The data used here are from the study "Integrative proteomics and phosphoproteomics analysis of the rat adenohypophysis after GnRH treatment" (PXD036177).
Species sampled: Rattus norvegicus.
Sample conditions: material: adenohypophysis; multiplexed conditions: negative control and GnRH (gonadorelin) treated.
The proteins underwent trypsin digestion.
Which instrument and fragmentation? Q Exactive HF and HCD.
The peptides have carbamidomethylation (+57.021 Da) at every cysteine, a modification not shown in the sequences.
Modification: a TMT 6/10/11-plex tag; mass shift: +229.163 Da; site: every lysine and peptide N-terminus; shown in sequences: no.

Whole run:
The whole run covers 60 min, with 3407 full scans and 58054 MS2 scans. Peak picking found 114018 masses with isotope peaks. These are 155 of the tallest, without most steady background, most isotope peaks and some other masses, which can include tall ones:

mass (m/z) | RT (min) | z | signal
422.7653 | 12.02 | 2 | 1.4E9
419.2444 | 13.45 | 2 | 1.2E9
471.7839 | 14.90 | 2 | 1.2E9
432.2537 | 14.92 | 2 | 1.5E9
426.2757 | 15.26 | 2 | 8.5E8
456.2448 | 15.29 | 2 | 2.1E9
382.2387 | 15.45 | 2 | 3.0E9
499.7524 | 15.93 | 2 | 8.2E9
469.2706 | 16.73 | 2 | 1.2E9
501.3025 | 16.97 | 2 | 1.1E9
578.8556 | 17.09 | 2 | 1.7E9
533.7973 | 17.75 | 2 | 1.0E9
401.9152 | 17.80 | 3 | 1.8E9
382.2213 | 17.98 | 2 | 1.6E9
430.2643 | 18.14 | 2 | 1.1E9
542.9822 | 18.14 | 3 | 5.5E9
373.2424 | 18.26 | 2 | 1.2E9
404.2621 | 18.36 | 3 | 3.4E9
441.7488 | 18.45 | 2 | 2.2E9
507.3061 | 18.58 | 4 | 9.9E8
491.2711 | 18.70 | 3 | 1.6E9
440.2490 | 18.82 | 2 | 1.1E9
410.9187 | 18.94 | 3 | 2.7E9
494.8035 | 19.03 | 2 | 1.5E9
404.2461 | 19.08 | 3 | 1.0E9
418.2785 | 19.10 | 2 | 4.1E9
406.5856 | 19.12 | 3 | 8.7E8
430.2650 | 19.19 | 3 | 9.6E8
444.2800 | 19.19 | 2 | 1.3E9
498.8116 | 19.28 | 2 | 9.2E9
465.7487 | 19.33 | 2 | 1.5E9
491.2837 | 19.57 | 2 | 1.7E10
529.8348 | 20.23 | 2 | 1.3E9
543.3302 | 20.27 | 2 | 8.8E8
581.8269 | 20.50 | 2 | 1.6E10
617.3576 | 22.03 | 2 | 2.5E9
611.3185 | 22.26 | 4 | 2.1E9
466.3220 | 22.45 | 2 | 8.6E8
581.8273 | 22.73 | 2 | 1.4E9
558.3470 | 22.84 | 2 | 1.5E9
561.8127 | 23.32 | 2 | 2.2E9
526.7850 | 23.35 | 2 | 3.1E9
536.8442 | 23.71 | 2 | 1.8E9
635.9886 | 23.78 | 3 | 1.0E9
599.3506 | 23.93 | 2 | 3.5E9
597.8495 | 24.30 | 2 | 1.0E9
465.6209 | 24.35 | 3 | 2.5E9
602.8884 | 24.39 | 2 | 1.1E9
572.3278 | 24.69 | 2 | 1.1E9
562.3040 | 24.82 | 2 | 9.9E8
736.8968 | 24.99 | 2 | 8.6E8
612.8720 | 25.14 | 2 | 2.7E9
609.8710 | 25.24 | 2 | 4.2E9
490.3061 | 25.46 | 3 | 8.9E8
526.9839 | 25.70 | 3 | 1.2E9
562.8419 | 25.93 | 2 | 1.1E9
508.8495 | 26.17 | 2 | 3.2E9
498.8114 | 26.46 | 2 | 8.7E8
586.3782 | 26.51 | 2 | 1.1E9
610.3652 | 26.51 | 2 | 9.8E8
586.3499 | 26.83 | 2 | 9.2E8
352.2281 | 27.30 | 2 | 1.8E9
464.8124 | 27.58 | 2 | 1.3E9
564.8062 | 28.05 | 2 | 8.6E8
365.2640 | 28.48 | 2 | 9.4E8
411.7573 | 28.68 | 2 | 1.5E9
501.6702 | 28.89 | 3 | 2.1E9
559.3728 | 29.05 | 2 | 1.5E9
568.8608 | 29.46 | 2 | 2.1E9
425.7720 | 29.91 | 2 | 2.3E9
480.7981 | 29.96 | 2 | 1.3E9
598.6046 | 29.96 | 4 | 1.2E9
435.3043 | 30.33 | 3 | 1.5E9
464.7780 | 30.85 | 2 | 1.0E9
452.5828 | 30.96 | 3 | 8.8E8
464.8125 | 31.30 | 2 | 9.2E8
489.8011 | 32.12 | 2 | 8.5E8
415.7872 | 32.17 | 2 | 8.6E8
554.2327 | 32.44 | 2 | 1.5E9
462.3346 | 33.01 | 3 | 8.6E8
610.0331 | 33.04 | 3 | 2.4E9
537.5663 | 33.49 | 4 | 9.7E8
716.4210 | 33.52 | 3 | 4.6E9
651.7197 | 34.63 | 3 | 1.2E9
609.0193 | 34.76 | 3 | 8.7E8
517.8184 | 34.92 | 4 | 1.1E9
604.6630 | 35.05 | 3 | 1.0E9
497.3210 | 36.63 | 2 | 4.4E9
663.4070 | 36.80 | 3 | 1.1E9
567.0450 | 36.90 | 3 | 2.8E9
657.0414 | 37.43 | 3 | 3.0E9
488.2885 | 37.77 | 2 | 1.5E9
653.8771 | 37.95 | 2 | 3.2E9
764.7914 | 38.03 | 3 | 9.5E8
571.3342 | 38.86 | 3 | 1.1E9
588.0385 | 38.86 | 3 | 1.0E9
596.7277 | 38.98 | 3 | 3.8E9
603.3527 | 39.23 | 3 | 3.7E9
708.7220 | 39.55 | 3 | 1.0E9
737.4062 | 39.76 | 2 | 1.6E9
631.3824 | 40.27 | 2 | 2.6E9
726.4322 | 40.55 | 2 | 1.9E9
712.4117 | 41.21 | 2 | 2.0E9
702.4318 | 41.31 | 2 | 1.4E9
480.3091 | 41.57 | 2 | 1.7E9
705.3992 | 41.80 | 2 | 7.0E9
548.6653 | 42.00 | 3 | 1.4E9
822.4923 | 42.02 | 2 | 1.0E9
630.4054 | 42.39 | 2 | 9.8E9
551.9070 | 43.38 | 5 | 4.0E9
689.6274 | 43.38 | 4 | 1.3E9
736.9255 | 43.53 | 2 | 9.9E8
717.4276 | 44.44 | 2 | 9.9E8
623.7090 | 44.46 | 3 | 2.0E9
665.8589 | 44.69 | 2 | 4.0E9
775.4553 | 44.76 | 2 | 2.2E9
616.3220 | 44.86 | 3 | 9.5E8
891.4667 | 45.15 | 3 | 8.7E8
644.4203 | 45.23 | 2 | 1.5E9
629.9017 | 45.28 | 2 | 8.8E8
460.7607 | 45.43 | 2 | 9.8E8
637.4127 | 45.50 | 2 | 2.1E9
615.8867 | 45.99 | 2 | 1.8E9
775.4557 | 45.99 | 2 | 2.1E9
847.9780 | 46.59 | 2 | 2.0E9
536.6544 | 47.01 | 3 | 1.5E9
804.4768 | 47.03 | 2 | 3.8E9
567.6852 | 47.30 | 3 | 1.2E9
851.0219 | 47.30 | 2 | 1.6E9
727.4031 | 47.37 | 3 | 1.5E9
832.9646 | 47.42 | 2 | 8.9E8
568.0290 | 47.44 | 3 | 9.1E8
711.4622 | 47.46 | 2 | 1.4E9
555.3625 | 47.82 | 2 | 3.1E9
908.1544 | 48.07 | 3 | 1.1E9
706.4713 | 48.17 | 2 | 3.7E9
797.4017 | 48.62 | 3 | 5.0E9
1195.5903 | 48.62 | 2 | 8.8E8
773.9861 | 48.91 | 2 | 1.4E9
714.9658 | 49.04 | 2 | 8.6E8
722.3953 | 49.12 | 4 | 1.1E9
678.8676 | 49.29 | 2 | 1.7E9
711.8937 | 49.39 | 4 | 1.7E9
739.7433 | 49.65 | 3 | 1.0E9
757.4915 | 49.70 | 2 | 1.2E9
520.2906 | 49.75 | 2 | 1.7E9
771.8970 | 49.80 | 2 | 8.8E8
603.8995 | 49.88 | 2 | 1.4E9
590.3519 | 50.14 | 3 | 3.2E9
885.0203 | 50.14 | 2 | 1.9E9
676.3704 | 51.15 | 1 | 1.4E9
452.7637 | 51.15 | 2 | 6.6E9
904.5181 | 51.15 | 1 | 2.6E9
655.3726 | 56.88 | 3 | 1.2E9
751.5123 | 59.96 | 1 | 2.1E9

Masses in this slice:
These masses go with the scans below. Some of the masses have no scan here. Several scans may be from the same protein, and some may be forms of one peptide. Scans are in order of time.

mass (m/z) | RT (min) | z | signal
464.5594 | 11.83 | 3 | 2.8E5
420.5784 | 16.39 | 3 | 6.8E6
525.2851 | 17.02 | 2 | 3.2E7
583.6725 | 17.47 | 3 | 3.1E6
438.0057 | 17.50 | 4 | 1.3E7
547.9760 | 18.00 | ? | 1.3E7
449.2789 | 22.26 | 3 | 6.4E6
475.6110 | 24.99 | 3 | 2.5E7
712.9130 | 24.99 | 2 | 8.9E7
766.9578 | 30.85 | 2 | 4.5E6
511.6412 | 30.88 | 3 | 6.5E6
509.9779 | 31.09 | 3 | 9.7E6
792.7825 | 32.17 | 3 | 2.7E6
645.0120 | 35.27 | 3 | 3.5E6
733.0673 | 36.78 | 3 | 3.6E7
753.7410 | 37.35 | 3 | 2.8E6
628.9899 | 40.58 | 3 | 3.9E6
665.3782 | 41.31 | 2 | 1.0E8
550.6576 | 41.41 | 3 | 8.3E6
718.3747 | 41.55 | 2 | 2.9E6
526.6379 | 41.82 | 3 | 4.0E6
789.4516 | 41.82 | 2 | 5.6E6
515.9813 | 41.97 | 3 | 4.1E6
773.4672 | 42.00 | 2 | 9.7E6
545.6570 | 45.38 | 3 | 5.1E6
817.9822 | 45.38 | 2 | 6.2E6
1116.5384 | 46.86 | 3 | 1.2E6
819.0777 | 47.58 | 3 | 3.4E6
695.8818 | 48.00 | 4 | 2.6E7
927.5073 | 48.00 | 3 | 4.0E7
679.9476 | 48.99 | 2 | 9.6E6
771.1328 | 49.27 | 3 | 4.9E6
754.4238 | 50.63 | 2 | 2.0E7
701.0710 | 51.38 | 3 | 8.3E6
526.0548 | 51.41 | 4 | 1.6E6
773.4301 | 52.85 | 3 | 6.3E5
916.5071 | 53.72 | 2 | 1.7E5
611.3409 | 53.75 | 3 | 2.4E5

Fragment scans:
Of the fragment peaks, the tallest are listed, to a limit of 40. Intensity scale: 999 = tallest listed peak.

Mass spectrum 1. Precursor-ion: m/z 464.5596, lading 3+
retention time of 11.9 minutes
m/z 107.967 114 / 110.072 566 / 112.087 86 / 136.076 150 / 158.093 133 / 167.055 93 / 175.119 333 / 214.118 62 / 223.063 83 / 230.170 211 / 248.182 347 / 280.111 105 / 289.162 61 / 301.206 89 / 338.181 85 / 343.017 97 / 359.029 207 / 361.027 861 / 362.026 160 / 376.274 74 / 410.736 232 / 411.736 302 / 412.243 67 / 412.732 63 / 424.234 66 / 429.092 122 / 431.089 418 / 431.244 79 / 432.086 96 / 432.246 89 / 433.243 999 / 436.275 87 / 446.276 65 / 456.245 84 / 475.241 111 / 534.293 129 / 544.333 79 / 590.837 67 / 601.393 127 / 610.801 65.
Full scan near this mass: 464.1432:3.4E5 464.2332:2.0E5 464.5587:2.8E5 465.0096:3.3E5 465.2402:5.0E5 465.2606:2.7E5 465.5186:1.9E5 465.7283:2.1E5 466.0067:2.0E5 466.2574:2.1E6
Proposed peptide: SGGGGGGGGGSWGGR
Reliability: 0.90
Fragment annotation:
m/z 112.087: Imm-R-NH3
m/z 158.093: y1-NH3
m/z 175.119: y1
m/z 230.170: cleaved tag
m/z 289.162: y3
m/z 431.244: b3
m/z 475.241: y4

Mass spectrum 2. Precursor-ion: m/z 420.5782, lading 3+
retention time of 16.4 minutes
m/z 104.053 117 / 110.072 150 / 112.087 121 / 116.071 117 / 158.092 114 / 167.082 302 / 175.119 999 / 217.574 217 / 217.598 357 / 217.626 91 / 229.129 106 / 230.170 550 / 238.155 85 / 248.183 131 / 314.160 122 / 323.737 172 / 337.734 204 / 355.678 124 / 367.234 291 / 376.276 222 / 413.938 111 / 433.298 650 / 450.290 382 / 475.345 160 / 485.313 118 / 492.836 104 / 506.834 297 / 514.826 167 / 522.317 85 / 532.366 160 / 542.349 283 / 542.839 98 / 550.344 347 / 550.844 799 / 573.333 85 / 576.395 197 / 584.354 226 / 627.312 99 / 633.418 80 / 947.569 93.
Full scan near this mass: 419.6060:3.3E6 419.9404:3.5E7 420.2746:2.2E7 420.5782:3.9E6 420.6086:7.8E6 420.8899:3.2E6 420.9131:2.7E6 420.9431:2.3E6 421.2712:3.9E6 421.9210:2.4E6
Proposed peptide: HMETVGK
Reliability: 0.98
Fragment annotation:
m/z 104.053: Imm-M
m/z 110.072: Imm-H
m/z 230.170: cleaved tag
m/z 314.160: b3^2
m/z 355.678: b4-H2O^2
m/z 367.234: b1
m/z 376.276: y1
m/z 433.298: y2
m/z 532.366: y3
m/z 627.312: b3
m/z 633.418: y4

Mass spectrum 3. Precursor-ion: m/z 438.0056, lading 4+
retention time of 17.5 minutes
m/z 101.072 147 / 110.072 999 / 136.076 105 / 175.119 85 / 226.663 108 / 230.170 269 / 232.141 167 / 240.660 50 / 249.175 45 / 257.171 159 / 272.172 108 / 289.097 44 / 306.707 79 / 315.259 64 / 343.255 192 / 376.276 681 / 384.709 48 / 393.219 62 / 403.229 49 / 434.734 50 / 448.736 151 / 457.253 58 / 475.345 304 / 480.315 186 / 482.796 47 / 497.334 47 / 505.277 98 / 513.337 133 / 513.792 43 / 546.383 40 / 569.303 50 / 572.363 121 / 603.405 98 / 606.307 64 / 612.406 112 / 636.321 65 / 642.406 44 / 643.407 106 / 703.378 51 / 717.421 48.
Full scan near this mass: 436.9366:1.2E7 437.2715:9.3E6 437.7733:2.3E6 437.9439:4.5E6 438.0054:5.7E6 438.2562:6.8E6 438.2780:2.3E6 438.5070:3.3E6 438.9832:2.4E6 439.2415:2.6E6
Proposed peptide: IHQCQLQHVK
Reliability: 0.99
Fragment annotation:
m/z 101.072: Imm-Q
m/z 110.072: Imm-H
m/z 230.170: cleaved tag
m/z 240.660: b2^2
m/z 289.097: internal QC
m/z 306.707: y3^2
m/z 315.259: a1
m/z 343.255: b1
m/z 376.276: y1
m/z 384.709: b4^2
m/z 448.736: b5^2
m/z 475.345: y2
m/z 480.315: b2
m/z 482.796: y6-NH3^2
m/z 505.277: b6^2
m/z 569.303: b7^2
m/z 612.406: y3

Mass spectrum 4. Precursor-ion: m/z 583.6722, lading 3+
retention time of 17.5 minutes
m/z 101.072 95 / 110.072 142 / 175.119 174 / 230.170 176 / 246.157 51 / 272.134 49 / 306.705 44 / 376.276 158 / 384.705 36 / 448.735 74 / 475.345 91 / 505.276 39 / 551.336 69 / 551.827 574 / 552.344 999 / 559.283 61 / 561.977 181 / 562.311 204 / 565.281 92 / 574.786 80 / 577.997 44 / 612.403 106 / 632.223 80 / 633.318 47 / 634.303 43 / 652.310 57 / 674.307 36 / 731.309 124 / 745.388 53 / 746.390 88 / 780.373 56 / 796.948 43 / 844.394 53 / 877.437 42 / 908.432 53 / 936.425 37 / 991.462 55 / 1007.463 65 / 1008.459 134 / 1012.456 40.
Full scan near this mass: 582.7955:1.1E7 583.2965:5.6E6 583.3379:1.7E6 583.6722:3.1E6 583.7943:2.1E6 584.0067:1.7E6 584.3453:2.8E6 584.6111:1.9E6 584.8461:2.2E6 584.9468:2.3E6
The same neutral mass as scan 3, at another charge and at about the same time. Recurring here: scan 3's b4^2, b5^2, b6^2, y1, y2, y3 and y3^2.
Proposed peptide: IHQCQLQHVK
Reliability: 0.99
Fragment annotation:
m/z 101.072: Imm-Q
m/z 110.072: Imm-H
m/z 230.170: cleaved tag
m/z 306.705: y3^2
m/z 376.276: y1
m/z 384.705: b4^2
m/z 448.735: b5^2
m/z 475.345: y2
m/z 505.276: b6^2
m/z 577.997: precursor-NH3^3
m/z 612.403: y3
Looks chimeric with: DGYSQQIVCHCR (3+, m/z 584.61): y1 175.119, b3 565.281, b4 652.310, y5 731.309, b5 780.373, y6 844.394, b6 908.432

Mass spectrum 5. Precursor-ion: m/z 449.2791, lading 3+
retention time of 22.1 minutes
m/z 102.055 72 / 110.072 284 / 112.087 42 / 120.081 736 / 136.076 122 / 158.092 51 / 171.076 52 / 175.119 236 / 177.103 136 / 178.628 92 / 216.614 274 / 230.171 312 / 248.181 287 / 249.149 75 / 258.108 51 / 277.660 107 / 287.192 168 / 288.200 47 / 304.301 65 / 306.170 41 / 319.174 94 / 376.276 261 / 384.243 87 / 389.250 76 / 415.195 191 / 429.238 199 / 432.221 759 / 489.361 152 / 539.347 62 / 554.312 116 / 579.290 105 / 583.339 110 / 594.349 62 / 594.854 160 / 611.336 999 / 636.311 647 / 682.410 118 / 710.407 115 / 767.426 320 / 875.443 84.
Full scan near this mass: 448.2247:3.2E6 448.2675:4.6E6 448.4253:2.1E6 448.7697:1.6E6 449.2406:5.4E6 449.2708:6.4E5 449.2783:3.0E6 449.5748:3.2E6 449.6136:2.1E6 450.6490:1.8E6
Proposed peptide: GRLEGDLK
Reliability: 0.55
Alternatives: ERGIGDIK (0.05)
Different peptides fit this precursor.
Fragment annotation, assuming the first:
m/z 102.055: Imm-E
m/z 112.087: Imm-R-NH3
m/z 230.171: cleaved tag
m/z 287.192: b1
m/z 376.276: y1
m/z 429.238: b6^2
m/z 489.361: y2
m/z 539.347: b3-NH3

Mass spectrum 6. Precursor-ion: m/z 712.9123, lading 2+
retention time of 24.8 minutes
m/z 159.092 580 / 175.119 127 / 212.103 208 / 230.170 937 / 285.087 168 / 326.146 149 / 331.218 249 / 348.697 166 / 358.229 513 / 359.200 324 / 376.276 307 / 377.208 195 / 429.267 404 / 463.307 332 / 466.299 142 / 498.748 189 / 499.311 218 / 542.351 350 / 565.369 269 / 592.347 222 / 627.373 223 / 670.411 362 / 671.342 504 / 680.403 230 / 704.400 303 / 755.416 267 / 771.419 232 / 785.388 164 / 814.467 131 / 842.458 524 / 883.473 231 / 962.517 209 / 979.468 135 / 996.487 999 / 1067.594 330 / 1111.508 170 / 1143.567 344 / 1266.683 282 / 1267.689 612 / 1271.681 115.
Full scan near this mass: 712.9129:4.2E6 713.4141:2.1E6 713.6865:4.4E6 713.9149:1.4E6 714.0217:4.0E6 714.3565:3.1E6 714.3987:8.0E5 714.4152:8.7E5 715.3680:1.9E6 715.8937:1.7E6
Proposed peptide: QALQYESK
Reliability: 0.99
Fragment annotation:
m/z 230.170: cleaved tag
m/z 358.229: b1
m/z 376.276: y1
m/z 429.267: b2
m/z 463.307: y2
m/z 542.351: b3
m/z 592.347: y3
m/z 670.411: b4
m/z 704.400: precursor-NH3^2
m/z 755.416: y4
m/z 883.473: y5
m/z 962.517: b6
m/z 1067.594: y7
Looks chimeric with: TPAQSGAWDPNNPNTPSR (3+, m/z 713.69): y1 175.119, b3 499.311, b6 771.419, y7 785.388, b7 842.458, y9 996.487, y10 1111.508, b9 1143.567

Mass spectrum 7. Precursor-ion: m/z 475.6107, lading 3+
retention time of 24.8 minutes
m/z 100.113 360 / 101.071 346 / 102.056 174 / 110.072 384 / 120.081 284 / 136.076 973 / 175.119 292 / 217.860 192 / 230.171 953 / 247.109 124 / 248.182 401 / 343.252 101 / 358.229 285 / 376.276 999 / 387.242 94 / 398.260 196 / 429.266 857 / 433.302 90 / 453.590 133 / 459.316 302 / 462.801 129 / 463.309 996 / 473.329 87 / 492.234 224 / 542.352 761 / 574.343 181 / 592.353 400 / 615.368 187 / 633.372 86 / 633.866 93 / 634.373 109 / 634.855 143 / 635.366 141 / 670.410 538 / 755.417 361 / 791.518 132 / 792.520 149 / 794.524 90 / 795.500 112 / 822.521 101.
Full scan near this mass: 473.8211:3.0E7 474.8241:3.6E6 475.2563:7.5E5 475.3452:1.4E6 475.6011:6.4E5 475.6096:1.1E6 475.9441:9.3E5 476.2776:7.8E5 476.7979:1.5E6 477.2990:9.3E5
Same neutral mass as scan 6, in a different charge state and at about the same time. Recurring here: that scan's b1, b2, b3, b4, y1, y2, y3 and y4.
Proposed peptide: QALQYESK
Reliability: 0.99
Fragment annotation:
m/z 101.071: Imm-Q
m/z 102.056: Imm-E
m/z 136.076: Imm-Y
m/z 230.171: cleaved tag
m/z 358.229: b1
m/z 376.276: y1
m/z 429.266: b2
m/z 463.309: y2
m/z 542.352: b3
m/z 574.343: y3-H2O
m/z 592.353: y3
m/z 670.410: b4
m/z 755.417: y4

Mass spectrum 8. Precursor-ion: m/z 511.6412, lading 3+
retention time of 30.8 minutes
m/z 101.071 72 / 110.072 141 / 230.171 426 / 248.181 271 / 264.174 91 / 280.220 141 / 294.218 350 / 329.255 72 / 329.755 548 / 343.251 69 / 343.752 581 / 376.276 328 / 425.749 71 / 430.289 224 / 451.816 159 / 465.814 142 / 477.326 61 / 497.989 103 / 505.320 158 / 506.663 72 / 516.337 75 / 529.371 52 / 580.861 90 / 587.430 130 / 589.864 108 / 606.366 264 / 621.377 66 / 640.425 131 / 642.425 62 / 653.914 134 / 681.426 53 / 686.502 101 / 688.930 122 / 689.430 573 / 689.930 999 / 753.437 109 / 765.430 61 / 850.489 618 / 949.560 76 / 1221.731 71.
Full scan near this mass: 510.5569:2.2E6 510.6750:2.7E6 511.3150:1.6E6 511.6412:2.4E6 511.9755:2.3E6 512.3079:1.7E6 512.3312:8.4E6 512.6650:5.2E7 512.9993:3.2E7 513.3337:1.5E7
Proposed peptide: SLPLQGSGSTK
Reliability: 0.90
Fragment annotation:
m/z 101.071: Imm-Q
m/z 230.171: cleaved tag
m/z 376.276: y1
m/z 430.289: b2
m/z 477.326: y2
m/z 621.377: y4
m/z 640.425: b4
m/z 765.430: y6

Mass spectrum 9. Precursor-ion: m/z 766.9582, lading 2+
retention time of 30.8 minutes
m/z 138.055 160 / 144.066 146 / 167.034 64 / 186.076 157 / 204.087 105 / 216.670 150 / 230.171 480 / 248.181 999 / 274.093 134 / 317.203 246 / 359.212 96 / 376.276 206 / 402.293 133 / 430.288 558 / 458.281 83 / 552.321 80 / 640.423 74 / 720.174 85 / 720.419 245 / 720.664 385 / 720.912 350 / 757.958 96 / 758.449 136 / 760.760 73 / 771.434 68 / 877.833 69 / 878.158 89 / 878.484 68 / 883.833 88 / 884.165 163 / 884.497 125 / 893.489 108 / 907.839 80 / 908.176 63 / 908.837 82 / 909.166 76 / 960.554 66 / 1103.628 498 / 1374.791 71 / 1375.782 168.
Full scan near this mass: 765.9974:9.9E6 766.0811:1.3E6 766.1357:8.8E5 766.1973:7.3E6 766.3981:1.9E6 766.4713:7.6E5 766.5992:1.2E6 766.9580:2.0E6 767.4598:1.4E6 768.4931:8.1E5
Same neutral mass as scan 8, at another charge and at about the same time. Recurring here: scan 8's b2, b4 and y1.
Proposed peptide: SLPLQGSGSTK
Reliability: 0.90
Fragment annotation:
m/z 230.171: cleaved tag
m/z 317.203: b1
m/z 376.276: y1
m/z 402.293: a2
m/z 430.288: b2
m/z 552.321: y9^2
m/z 640.423: b4
m/z 757.958: precursor-H2O^2
m/z 758.449: precursor-NH3^2
m/z 893.489: y7
m/z 1103.628: y9

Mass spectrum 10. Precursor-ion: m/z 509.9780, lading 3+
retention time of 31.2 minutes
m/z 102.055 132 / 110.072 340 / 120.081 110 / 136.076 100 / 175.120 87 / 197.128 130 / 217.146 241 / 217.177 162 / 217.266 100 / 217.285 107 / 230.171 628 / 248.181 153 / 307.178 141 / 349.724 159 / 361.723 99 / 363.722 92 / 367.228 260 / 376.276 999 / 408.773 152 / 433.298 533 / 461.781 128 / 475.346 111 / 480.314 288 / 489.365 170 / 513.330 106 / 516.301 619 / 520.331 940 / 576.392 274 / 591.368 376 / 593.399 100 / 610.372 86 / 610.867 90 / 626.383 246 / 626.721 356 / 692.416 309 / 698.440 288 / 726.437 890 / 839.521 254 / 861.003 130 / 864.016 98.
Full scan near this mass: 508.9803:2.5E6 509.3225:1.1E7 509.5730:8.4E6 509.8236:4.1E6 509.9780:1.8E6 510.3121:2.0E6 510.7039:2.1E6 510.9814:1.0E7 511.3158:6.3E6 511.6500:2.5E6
Proposed peptide: HILETESLK
Reliability: 0.99
Fragment annotation:
m/z 102.055: Imm-E
m/z 110.072: Imm-H
m/z 230.171: cleaved tag
m/z 361.723: b4^2
m/z 367.228: b1
m/z 376.276: y1
m/z 480.314: b2
m/z 489.365: y2
m/z 516.301: y7-NH3^2
m/z 576.392: y3
m/z 593.399: b3

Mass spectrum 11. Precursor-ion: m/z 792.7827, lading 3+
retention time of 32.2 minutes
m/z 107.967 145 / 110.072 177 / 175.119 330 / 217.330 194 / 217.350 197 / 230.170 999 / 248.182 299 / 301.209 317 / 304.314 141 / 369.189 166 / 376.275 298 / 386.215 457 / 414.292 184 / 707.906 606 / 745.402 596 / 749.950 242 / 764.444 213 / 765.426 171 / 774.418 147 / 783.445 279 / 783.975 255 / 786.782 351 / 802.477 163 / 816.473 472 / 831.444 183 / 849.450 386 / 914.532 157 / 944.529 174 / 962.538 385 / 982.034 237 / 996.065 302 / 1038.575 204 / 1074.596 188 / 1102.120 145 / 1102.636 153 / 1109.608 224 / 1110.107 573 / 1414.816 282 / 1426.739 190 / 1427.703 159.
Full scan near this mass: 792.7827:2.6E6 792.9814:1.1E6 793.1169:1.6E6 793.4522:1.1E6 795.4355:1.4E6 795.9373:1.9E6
Proposed peptide: ALSSSSSLPSQKPVYPGGR
Reliability: 0.99
Fragment annotation:
m/z 175.119: y1
m/z 230.170: cleaved tag
m/z 301.209: b1
m/z 369.189: y4-NH3
m/z 386.215: y4
m/z 414.292: b2
m/z 707.906: y11^2
m/z 745.402: y7
m/z 764.444: y12^2
m/z 786.782: precursor-H2O^3
m/z 816.473: b12^2
m/z 831.444: b7-H2O
m/z 849.450: b7
m/z 914.532: b14^2
m/z 944.529: b8-H2O
m/z 962.538: b8
m/z 982.034: y17^2
m/z 996.065: b15^2
m/z 1038.575: y18^2
m/z 1414.816: y11

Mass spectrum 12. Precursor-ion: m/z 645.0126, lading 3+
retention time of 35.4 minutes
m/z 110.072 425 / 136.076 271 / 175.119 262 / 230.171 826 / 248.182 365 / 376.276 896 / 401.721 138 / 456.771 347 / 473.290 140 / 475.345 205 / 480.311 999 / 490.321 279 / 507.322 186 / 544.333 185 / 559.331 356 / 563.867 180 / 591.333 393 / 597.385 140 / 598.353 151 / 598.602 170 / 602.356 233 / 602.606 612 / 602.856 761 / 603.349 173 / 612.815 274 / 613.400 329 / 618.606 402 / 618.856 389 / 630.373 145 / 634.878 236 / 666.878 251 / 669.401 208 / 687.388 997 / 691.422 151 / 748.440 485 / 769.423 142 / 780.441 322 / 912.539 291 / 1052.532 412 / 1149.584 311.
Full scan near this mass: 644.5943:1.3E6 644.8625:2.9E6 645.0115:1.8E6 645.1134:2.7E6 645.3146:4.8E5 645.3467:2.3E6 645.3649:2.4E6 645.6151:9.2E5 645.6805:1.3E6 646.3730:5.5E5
Proposed peptide: EAISGPPPADLCHALR
Reliability: 0.75
Fragment annotation:
m/z 110.072: Imm-H
m/z 175.119: y1
m/z 230.171: cleaved tag
m/z 630.373: b4
m/z 687.388: b5
m/z 1052.532: y9
m/z 1149.584: y10

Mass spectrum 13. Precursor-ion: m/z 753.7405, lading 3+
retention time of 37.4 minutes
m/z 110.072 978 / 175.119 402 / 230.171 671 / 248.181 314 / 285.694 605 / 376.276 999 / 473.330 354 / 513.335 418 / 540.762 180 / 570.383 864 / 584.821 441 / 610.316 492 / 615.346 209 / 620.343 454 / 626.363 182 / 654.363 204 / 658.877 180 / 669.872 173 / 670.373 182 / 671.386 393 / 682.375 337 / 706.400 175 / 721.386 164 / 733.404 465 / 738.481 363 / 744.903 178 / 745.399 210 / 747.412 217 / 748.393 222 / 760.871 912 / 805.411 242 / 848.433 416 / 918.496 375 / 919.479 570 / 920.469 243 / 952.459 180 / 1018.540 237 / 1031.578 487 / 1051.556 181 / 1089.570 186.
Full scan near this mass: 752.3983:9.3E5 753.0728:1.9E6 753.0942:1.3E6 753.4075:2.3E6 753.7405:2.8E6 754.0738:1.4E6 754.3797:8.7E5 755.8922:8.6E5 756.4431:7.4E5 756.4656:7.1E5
Proposed peptide: RFSVQEQDWDPAPPK with an M+1 precursor
Reliability: 0.80
Fragment annotation:
m/z 230.171: cleaved tag
m/z 285.694: y3^2
m/z 376.276: y1
m/z 473.330: y2
m/z 570.383: y3
m/z 610.316: b8^2
m/z 738.481: y5
m/z 760.871: b10^2

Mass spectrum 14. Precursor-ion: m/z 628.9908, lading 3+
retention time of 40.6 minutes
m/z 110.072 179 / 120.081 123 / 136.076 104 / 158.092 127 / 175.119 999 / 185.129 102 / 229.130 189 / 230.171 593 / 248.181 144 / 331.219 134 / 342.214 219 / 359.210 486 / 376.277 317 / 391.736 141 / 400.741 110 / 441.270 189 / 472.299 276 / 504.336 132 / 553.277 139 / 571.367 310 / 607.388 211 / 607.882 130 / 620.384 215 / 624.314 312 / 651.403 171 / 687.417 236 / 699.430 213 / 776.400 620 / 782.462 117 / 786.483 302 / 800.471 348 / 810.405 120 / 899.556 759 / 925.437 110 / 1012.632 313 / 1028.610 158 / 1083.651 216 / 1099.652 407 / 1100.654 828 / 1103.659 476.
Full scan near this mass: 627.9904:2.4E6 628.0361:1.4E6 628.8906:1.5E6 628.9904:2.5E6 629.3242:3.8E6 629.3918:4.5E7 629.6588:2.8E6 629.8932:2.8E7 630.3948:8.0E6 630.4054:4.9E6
Proposed peptide: GSSISDLADSVAYQSR
Reliability: 0.90
Fragment annotation:
m/z 136.076: Imm-Y
m/z 158.092: y1-NH3
m/z 175.119: y1
m/z 230.171: cleaved tag
m/z 553.277: y4
m/z 624.314: y5
m/z 776.400: b6
m/z 810.405: y7
m/z 925.437: y8
Looks chimeric with: ELVQTVLAR (2+, m/z 629.39): b2 472.299, b3 571.367, y6 687.417, b4 699.430, y7 786.483, b5 800.471, b7 1012.632

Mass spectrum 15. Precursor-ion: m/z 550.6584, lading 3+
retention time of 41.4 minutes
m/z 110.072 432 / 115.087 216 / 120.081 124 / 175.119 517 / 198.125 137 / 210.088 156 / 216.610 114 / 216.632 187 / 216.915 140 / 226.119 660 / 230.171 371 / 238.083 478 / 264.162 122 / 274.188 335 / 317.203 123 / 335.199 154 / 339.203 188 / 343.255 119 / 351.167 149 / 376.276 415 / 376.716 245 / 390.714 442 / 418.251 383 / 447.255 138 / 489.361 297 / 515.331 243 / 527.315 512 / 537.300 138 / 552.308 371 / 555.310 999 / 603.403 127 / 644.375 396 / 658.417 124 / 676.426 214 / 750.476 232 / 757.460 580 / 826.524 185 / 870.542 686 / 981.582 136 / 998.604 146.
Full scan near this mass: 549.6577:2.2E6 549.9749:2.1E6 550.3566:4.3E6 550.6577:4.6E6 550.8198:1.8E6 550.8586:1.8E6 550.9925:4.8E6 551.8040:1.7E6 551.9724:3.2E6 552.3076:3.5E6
Proposed peptide: STHPQLLELLNR
Reliability: 0.99
Fragment annotation:
m/z 110.072: Imm-H
m/z 175.119: y1
m/z 198.125: internal PQ-CO
m/z 226.119: internal PQ
m/z 230.171: cleaved tag
m/z 317.203: b1
m/z 339.203: internal PQL
m/z 390.714: b5^2
m/z 418.251: b2
m/z 447.255: b6^2
m/z 515.331: y4
m/z 527.315: a3
m/z 537.300: b3-H2O
m/z 555.310: b3
m/z 644.375: y5
m/z 757.460: y6
m/z 870.542: y7
m/z 981.582: y8-NH3
m/z 998.604: y8

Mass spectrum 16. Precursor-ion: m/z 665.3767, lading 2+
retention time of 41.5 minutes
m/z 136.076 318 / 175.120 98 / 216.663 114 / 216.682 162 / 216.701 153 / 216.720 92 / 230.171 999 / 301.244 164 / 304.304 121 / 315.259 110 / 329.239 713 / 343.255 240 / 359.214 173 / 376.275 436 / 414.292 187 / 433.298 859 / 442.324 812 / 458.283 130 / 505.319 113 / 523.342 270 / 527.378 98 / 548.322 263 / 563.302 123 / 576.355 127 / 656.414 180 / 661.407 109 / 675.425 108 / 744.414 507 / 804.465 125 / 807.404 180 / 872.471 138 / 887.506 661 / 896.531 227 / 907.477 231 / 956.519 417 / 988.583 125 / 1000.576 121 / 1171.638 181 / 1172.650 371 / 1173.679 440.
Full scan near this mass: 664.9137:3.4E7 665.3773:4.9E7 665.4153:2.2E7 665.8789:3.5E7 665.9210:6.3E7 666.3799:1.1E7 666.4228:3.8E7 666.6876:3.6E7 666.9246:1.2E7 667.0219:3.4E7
Proposed peptide: EVFSDFK
Reliability: 0.90
Fragment annotation:
m/z 230.171: cleaved tag
m/z 359.214: b1
m/z 376.275: y1
m/z 458.283: b2
m/z 523.342: y2
m/z 807.404: b5
m/z 872.471: y5
Looks chimeric with: LALEVAEK (2+, m/z 665.92): b2 414.292, y2 505.319, b3 527.378, y3 576.355, b4 656.414, y4 675.425, y5 804.465, y7 988.583

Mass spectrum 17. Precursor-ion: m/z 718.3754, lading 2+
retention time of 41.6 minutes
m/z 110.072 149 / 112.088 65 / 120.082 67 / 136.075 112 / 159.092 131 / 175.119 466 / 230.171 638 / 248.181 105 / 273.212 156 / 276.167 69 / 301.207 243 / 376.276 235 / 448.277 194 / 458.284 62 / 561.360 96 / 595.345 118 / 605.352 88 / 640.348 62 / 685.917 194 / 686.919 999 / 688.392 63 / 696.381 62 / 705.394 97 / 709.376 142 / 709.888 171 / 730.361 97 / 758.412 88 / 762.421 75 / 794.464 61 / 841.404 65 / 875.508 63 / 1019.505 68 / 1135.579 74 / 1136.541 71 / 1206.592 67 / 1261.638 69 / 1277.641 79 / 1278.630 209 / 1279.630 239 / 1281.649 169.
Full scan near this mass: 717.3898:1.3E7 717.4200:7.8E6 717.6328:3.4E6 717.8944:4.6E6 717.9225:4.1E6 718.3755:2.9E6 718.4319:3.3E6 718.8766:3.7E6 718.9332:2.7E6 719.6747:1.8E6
Proposed peptide: AFFYSSSLER
Reliability: 0.99
Fragment annotation:
m/z 112.088: Imm-R-NH3
m/z 120.082: Imm-F
m/z 136.075: Imm-Y
m/z 175.119: y1
m/z 230.171: cleaved tag
m/z 273.212: a1
m/z 301.207: b1
m/z 448.277: b2
m/z 595.345: b3
m/z 709.376: precursor-H2O^2
m/z 758.412: b4
m/z 841.404: y7
m/z 1019.505: b7
m/z 1261.638: b9

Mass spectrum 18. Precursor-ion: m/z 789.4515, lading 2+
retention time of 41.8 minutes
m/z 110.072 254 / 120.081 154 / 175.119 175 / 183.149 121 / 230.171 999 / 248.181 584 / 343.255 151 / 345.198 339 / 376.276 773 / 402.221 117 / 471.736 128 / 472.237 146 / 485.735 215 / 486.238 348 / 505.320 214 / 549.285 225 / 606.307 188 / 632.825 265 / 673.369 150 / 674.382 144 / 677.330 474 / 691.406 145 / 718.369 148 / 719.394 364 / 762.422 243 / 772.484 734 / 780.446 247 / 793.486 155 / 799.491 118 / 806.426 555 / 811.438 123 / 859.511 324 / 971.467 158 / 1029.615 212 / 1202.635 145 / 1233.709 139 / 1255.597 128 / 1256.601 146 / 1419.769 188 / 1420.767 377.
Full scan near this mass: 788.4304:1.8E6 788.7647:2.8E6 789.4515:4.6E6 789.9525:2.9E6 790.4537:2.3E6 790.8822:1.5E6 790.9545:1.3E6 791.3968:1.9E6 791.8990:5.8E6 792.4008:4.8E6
Proposed peptide: DGFGLSPGIEK
Reliability: 0.99
Fragment annotation:
m/z 120.081: Imm-F
m/z 230.171: cleaved tag
m/z 345.198: b1
m/z 376.276: y1
m/z 402.221: b2
m/z 505.320: y2
m/z 549.285: b3
m/z 606.307: b4
m/z 719.394: b5
m/z 772.484: y5
m/z 780.446: precursor-H2O^2
m/z 806.426: b6
m/z 859.511: y6
m/z 1029.615: y8
m/z 1202.635: b10
m/z 1233.709: y10

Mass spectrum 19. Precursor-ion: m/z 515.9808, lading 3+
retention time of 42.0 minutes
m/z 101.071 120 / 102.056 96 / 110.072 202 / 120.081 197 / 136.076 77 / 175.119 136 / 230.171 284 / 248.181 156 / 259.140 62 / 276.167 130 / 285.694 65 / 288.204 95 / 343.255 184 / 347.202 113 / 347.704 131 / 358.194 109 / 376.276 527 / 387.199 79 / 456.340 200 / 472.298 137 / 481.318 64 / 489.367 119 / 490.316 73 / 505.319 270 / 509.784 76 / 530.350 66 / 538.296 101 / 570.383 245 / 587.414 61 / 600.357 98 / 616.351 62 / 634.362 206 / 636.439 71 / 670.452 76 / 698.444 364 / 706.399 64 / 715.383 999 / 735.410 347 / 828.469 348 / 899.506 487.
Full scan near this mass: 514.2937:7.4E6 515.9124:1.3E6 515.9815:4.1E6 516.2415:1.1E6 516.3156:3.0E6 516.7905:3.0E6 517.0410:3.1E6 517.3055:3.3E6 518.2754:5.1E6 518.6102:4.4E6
Proposed peptide: LINQLTEEK
Reliability: 0.99
Fragment annotation:
m/z 101.071: Imm-Q
m/z 102.056: Imm-E
m/z 230.171: cleaved tag
m/z 343.255: b1
m/z 376.276: y1
m/z 456.340: b2
m/z 505.319: y2
m/z 570.383: b3
m/z 616.351: y3-H2O
m/z 634.362: y3
m/z 698.444: b4
m/z 735.410: y4

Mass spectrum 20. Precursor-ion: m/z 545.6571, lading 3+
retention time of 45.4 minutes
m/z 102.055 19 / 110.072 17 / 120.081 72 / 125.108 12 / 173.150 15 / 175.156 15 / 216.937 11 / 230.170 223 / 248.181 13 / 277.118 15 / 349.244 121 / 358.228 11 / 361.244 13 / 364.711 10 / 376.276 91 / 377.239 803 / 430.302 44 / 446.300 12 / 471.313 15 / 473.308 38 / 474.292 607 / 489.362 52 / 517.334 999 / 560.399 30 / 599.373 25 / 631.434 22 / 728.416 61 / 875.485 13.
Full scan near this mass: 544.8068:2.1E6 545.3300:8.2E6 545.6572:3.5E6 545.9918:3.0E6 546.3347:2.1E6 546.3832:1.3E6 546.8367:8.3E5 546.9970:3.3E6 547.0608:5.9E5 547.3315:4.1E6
Proposed peptide: QLQEFEAAIK
Reliability: 0.90
Fragment annotation:
m/z 102.055: Imm-E
m/z 120.081: Imm-F
m/z 230.170: cleaved tag
m/z 358.228: b1
m/z 376.276: y1
m/z 471.313: b2
m/z 489.362: y2
m/z 560.399: y3
m/z 599.373: b3
m/z 631.434: y4
m/z 728.416: b4
m/z 875.485: b5

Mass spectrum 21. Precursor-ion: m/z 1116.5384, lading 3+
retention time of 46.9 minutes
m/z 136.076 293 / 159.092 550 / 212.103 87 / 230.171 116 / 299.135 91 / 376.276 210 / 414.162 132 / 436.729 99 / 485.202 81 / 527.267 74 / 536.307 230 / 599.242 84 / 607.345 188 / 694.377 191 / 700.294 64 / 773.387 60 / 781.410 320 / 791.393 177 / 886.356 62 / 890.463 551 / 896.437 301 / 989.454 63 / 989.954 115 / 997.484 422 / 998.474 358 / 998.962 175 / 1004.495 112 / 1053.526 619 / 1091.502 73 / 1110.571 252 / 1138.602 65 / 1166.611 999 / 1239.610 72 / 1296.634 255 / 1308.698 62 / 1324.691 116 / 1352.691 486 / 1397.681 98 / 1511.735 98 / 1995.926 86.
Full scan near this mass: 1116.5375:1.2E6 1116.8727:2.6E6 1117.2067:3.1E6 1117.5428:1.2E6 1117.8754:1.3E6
Proposed peptide: ICNSSVYLWPNSDANTGELTDSSACK
Reliability: 0.99
Fragment annotation:
m/z 136.076: Imm-Y
m/z 159.092: Imm-W
m/z 212.103: internal PN
m/z 230.171: cleaved tag
m/z 299.135: internal PNS
m/z 376.276: y1
m/z 414.162: internal PNSD
m/z 485.202: internal PNSDA
m/z 536.307: y2
m/z 599.242: internal PNSDAN
m/z 607.345: y3
m/z 694.377: y4
m/z 773.387: b5-H2O
m/z 781.410: y5
m/z 791.393: b5
m/z 890.463: b6
m/z 896.437: y6
m/z 989.454: y17-H2O^2
m/z 989.954: y17-NH3^2
m/z 997.484: y7
m/z 1053.526: b7
m/z 1091.502: y18^2
m/z 1110.571: y8
m/z 1166.611: b8
m/z 1239.610: y9
m/z 1296.634: y10
m/z 1324.691: a9
m/z 1352.691: b9
m/z 1397.681: y11
m/z 1511.735: y12
m/z 1995.926: y17

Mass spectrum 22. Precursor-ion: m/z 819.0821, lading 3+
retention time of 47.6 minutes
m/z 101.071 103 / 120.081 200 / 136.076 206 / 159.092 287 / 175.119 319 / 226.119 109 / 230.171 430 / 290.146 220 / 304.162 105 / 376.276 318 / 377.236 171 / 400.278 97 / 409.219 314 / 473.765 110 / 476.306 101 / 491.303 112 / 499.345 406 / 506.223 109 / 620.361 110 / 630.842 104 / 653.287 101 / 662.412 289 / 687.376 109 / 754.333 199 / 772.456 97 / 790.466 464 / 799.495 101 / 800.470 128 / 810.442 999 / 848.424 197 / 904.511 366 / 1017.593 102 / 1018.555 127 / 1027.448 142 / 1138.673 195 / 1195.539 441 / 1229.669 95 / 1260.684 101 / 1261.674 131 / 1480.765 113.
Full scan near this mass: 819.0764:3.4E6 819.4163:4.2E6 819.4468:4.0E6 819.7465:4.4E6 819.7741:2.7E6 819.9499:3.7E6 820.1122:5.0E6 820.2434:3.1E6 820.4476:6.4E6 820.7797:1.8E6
Proposed peptide: GLVYQNLNEPASWTFTDDR
Reliability: 0.90
Fragment annotation:
m/z 101.071: Imm-Q
m/z 120.081: Imm-F
m/z 136.076: Imm-Y
m/z 159.092: Imm-W
m/z 175.119: y1
m/z 230.171: cleaved tag
m/z 290.146: y2
m/z 400.278: b2
m/z 499.345: b3
m/z 506.223: y4
m/z 653.287: y5
m/z 662.412: b4
m/z 754.333: y6
m/z 772.456: b5-H2O
m/z 790.466: b5
m/z 904.511: b6
m/z 1017.593: b7
m/z 1027.448: y8
m/z 1195.539: y10
m/z 1260.684: b9

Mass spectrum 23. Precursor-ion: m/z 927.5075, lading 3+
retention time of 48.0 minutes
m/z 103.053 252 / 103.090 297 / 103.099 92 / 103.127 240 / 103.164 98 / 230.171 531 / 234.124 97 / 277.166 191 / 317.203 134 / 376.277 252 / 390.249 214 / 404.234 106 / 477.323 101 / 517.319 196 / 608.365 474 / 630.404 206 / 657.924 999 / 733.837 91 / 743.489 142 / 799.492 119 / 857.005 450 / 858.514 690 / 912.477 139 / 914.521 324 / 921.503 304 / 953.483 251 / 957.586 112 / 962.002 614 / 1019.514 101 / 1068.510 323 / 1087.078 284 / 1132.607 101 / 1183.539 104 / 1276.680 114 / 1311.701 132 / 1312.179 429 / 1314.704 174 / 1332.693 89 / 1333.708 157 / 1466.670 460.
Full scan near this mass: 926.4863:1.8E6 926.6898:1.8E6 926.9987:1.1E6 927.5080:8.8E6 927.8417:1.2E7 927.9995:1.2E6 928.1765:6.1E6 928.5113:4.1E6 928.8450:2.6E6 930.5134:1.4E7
Proposed peptide: SSILLDVKPWDDETDMTK
Reliability: 0.99
Fragment annotation:
m/z 230.171: cleaved tag
m/z 317.203: b1
m/z 376.277: y1
m/z 404.234: b2
m/z 477.323: y2
m/z 517.319: b3
m/z 608.365: y3
m/z 630.404: b4
m/z 657.924: b8^2
m/z 733.837: y10^2
m/z 743.489: b5
m/z 799.492: b10^2
m/z 857.005: b11^2
m/z 858.514: b6
m/z 912.477: y11^2
m/z 914.521: b12^2
m/z 921.503: precursor-H2O^3
m/z 953.483: y6
m/z 957.586: b7
m/z 962.002: y12^2
m/z 1019.514: y13^2
m/z 1068.510: y7
m/z 1087.078: b15^2
m/z 1132.607: y15^2
m/z 1183.539: y8
m/z 1466.670: y10

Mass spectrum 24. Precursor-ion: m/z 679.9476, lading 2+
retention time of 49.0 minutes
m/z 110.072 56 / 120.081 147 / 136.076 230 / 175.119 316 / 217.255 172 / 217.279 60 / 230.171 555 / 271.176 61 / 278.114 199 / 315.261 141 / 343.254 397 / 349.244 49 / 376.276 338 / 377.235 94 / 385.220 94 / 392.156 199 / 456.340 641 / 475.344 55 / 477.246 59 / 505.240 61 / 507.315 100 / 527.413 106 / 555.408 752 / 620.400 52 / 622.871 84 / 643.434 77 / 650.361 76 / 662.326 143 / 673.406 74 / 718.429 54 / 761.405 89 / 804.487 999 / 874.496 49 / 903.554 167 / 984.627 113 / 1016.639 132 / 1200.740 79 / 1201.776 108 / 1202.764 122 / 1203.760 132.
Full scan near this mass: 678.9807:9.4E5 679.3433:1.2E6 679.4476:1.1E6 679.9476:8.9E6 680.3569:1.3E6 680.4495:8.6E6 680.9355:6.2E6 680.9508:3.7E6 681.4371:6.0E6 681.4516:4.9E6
Proposed peptide: LLVPSLMK
Reliability: 0.99
Fragment annotation:
m/z 230.171: cleaved tag
m/z 315.261: a1
m/z 343.254: b1
m/z 376.276: y1
m/z 456.340: b2
m/z 507.315: y2
m/z 527.413: a3
m/z 555.408: b3
m/z 620.400: y3
m/z 804.487: y5
m/z 903.554: y6
m/z 1016.639: y7

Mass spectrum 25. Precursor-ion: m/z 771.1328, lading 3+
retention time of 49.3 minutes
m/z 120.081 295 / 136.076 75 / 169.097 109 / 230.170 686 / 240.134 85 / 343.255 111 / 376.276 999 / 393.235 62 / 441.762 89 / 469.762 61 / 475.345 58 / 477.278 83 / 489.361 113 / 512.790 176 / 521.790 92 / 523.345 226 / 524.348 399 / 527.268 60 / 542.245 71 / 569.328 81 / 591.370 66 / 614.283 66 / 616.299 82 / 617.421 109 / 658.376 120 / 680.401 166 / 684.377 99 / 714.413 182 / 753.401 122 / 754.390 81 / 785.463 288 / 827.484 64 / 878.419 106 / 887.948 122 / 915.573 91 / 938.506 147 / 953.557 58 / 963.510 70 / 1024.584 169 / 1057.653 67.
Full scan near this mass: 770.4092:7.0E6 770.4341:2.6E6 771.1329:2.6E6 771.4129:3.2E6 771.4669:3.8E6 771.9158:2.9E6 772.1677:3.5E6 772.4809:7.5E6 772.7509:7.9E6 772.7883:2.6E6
Proposed peptide: QVQELQSLVAAGQLQLK
Reliability: 0.90
Fragment annotation:
m/z 230.170: cleaved tag
m/z 376.276: y1
m/z 489.361: y2
m/z 617.421: y3
m/z 827.484: b5
m/z 915.573: y6
m/z 938.506: b6-NH3
m/z 1057.653: y8
Looks chimeric with: IIEEAPAAIATPAVFEHMEQCAVK (4+, m/z 771.67): y2 475.345, b5 785.463, b7 953.557, y6 963.510, b8 1024.584

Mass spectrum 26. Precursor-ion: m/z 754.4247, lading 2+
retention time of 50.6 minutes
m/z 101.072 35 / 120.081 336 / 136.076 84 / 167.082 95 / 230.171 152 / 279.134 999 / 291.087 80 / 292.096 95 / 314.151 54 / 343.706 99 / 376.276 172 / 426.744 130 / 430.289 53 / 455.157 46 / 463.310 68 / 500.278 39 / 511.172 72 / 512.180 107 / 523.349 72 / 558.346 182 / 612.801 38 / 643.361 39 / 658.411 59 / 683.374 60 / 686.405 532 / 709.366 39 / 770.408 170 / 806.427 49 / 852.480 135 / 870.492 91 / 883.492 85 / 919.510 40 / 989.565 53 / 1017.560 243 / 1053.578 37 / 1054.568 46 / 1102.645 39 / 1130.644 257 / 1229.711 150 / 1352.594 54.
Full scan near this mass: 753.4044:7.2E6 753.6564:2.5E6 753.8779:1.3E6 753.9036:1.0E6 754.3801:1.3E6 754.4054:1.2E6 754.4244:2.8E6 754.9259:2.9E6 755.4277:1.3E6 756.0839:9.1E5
Proposed peptide: SLQQPSFLVPY
Reliability: 0.99
Fragment annotation:
m/z 101.072: Imm-Q
m/z 120.081: Imm-F
m/z 136.076: Imm-Y
m/z 230.171: cleaved tag
m/z 279.134: y2
m/z 430.289: b2
m/z 558.346: b3
m/z 658.411: a4
m/z 686.405: b4
m/z 852.480: b6-H2O
m/z 870.492: b6
m/z 989.565: a7
m/z 1017.560: b7
m/z 1102.645: a8
m/z 1130.644: b8
m/z 1229.711: b9

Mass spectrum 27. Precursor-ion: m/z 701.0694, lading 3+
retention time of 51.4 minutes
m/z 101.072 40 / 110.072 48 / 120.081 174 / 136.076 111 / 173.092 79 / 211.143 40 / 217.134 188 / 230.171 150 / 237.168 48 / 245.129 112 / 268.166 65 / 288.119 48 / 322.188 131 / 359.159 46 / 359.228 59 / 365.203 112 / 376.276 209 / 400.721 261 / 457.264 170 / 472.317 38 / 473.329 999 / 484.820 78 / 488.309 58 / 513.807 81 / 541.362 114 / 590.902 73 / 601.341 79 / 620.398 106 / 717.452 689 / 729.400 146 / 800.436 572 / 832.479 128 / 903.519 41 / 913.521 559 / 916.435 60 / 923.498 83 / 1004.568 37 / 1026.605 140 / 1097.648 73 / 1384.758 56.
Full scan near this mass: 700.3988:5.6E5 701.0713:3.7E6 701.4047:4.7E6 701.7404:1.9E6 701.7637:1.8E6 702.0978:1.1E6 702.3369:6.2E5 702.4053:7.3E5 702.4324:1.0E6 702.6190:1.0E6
Proposed peptide: ELEQALLATADPFPK
Reliability: 0.99
Fragment annotation:
m/z 101.072: Imm-Q
m/z 120.081: Imm-F
m/z 173.092: internal AT
m/z 217.134: internal PF-CO
m/z 230.171: cleaved tag
m/z 237.168: y2^2
m/z 245.129: internal PF
m/z 288.119: internal TAD
m/z 359.159: internal ATAD
m/z 359.228: y4^2
m/z 376.276: y1
m/z 473.329: y2
m/z 601.341: b3
m/z 620.398: y3
m/z 717.452: y4
m/z 729.400: b4
m/z 800.436: b5
m/z 832.479: y5
m/z 903.519: y6
m/z 913.521: b6
m/z 1004.568: y7
m/z 1026.605: b7
m/z 1097.648: b8
m/z 1384.758: b11

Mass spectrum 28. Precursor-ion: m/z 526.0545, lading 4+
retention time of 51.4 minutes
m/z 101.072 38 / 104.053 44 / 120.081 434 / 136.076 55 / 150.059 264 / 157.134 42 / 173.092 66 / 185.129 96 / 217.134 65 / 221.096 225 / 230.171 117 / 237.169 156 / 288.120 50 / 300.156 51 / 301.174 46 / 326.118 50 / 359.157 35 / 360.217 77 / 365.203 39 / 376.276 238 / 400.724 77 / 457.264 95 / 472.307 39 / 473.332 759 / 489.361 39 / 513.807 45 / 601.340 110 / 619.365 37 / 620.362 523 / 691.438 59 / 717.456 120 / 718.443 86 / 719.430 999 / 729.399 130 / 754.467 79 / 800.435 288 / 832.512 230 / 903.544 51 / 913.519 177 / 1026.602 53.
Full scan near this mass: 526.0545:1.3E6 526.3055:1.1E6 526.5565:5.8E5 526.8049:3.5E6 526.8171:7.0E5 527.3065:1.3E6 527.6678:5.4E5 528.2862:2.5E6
The same neutral mass as scan 27, in a different charge state and at about the same time. Recurring here: that scan's b4, b5, b6, b7, y1, y2, y2^2 and y4.
Proposed peptide: ELEQALLATADPFPK
Reliability: 0.99
Fragment annotation:
m/z 101.072: Imm-Q
m/z 120.081: Imm-F
m/z 230.171: cleaved tag
m/z 237.169: y2^2
m/z 288.120: internal TAD
m/z 359.157: internal ATAD
m/z 376.276: y1
m/z 473.332: y2
m/z 601.340: b3
m/z 717.456: y4
m/z 729.399: b4
m/z 800.435: b5
m/z 913.519: b6
m/z 1026.602: b7

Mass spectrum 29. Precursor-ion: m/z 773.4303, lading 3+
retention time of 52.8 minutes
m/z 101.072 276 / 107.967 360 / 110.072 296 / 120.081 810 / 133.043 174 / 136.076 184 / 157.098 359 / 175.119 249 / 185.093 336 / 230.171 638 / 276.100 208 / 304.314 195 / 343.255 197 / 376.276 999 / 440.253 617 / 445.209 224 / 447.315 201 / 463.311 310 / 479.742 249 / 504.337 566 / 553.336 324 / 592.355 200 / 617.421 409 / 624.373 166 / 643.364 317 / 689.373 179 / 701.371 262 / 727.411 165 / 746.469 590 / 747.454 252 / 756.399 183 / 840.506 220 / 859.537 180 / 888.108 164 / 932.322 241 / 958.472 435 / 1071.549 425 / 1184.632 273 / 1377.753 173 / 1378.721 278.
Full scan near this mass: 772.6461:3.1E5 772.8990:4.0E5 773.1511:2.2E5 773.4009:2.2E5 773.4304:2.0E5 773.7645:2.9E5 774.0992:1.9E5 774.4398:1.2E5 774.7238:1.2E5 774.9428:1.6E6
Proposed peptide: NEEVQELLM(+15.99)QLEIQK
Reliability: 0.99
Fragment annotation:
m/z 101.072: Imm-Q
m/z 230.171: cleaved tag
m/z 376.276: y1
m/z 504.337: y2
m/z 617.421: y3
m/z 624.373: y8^2
m/z 701.371: b4
m/z 746.469: y4
m/z 859.537: y5
m/z 958.472: b6
m/z 1071.549: b7
m/z 1184.632: b8

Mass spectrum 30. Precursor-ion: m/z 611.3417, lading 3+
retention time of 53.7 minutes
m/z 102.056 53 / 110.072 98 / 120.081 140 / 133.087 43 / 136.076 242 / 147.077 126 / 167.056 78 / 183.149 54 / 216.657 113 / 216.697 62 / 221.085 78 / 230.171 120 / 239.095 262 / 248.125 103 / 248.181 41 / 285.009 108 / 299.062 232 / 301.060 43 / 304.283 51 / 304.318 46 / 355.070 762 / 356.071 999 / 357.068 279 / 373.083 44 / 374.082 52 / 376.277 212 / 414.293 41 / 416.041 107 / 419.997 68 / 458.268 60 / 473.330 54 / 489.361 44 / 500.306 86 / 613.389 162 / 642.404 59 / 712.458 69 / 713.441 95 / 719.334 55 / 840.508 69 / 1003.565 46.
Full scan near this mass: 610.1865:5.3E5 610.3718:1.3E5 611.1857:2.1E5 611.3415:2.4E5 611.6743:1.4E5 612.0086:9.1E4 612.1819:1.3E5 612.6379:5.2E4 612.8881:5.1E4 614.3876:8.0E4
Proposed peptide: AQALVQYLEEPLTQ
Reliability: 0.99
Fragment annotation:
m/z 102.056: Imm-E
m/z 136.076: Imm-Y
m/z 147.077: y1
m/z 230.171: cleaved tag
m/z 248.125: y2
m/z 458.268: y4
m/z 500.306: b3
m/z 613.389: b4
m/z 712.458: b5
m/z 840.508: b6
m/z 1003.565: b7

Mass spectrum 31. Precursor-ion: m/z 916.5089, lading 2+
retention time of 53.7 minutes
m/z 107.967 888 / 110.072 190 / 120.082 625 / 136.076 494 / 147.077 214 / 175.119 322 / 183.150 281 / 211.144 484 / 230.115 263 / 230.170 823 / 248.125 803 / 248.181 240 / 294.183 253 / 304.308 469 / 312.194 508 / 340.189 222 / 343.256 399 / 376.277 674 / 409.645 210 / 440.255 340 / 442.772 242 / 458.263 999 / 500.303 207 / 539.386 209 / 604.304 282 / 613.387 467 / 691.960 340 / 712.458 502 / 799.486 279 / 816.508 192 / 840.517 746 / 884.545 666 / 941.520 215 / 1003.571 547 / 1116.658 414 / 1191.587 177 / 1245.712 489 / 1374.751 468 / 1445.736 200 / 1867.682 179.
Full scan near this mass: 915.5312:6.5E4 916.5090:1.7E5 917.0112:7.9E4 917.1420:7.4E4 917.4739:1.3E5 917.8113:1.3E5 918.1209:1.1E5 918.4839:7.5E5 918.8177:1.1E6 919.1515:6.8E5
Same neutral mass as scan 30, at another charge and at about the same time. The peaks in common include that scan's b3, b4, b5, b6, b7, y1, y2 and y4.
Proposed peptide: AQALVQYLEEPLTQ
Reliability: 0.99
Fragment annotation:
m/z 136.076: Imm-Y
m/z 147.077: y1
m/z 183.150: internal PL-CO
m/z 211.144: internal PL
m/z 230.115: y2-H2O
m/z 230.170: cleaved tag
m/z 248.125: y2
m/z 294.183: internal PLT-H2O
m/z 312.194: internal PLT
m/z 340.189: internal EPL
m/z 440.255: y4-H2O
m/z 458.263: y4
m/z 500.303: b3
m/z 613.387: b4
m/z 712.458: b5
m/z 840.517: b6
m/z 1003.571: b7
m/z 1116.658: b8
m/z 1245.712: b9
m/z 1374.751: b10

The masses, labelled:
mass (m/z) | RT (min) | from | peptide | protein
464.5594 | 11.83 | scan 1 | SGGGGGGGGGSWGGR | Hnrnpa0
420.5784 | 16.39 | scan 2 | HMETVGK | Akap9
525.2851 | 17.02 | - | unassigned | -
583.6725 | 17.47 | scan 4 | IHQCQLQHVK | Akap9
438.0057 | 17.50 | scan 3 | IHQCQLQHVK | Akap9
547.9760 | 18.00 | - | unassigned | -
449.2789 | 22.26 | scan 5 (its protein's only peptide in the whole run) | GRLEGDLK (uncertain) | Gcc1, if the peptide is right (rests on one peptide)
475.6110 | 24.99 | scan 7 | QALQYESK | Akap9
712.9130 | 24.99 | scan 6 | QALQYESK | Akap9
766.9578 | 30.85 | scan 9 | SLPLQGSGSTK | Akap9
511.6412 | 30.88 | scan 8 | SLPLQGSGSTK | Akap9
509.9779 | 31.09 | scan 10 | HILETESLK | Akap9
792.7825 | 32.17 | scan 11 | ALSSSSSLPSQKPVYPGGR | Zfp619l1
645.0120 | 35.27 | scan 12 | EAISGPPPADLCHALR (uncertain) | Eef1b2, if the peptide is right
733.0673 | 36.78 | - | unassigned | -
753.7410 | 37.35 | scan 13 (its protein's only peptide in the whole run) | RFSVQEQDWDPAPPK with an M+1 precursor (uncertain) | Emg1, if the peptide is right (rests on one peptide)
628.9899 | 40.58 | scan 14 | GSSISDLADSVAYQSR | Akap9
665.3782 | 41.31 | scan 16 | EVFSDFK | Ube4b
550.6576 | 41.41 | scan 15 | STHPQLLELLNR | Hgs
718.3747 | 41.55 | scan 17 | AFFYSSSLER | Zfp619l1
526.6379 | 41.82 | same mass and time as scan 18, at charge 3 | DGFGLSPGIEK | Akap9
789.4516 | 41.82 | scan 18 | DGFGLSPGIEK | Akap9
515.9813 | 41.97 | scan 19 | LINQLTEEK | Akap9
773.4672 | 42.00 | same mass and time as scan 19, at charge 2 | LINQLTEEK | Akap9
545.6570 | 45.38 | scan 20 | QLQEFEAAIK | Akap9
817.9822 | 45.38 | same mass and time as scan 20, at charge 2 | QLQEFEAAIK | Akap9
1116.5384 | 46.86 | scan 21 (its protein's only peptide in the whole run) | ICNSSVYLWPNSDANTGELTDSSACK | Ufsp2 (rests on one peptide)
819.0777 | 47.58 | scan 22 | GLVYQNLNEPASWTFTDDR | Akap9
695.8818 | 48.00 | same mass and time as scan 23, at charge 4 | SSILLDVKPWDDETDMTK | Eef1b2
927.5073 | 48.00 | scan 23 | SSILLDVKPWDDETDMTK | Eef1b2
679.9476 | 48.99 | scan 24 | LLVPSLMK | Ube4b
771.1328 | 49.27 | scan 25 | QVQELQSLVAAGQLQLK | Akap9
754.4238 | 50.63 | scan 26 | SLQQPSFLVPY | Ube4b
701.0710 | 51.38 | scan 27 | ELEQALLATADPFPK | Akap9
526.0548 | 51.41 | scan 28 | ELEQALLATADPFPK | Akap9
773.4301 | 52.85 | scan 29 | NEEVQELLM(+15.99)QLEIQK | Akap9
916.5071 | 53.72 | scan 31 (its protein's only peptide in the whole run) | AQALVQYLEEPLTQ | Lamtor2 (rests on one peptide)
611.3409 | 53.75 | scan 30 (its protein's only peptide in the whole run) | AQALVQYLEEPLTQ | Lamtor2 (rests on one peptide)

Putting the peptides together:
- Scans 2, 3, 4, 6, 7, 8, 9, 10, 14, 18, 19, 20, 22, 25, 27, 28 and 29: 13 peptides of A-kinase anchoring protein 9 (Akap9, A0A0G2K548). These scans cover residues 179-188, 859-866, 1130-1139, 1293-1309, 2120-2134, 2188-2202, 2458-2468, 2585-2591, 2797-2805, 2834-2849, 3401-3419, 3539-3547 and 3740-3750 of its 3847 residues.
- Scans 11 and 17: 2 peptides of Zinc finger protein 619 like 1 (Zfp619l1, A0A8I5Y542). These scans cover residues 231-249 and 511-520 of its 897 residues.
- Scans 16, 24 and 26: 3 peptides of Ubiquitin conjugation factor E4 (Ube4b, A0A8I6GAW9). These scans cover residues 193-199, 567-577 and 1051-1058 of its 1388 residues.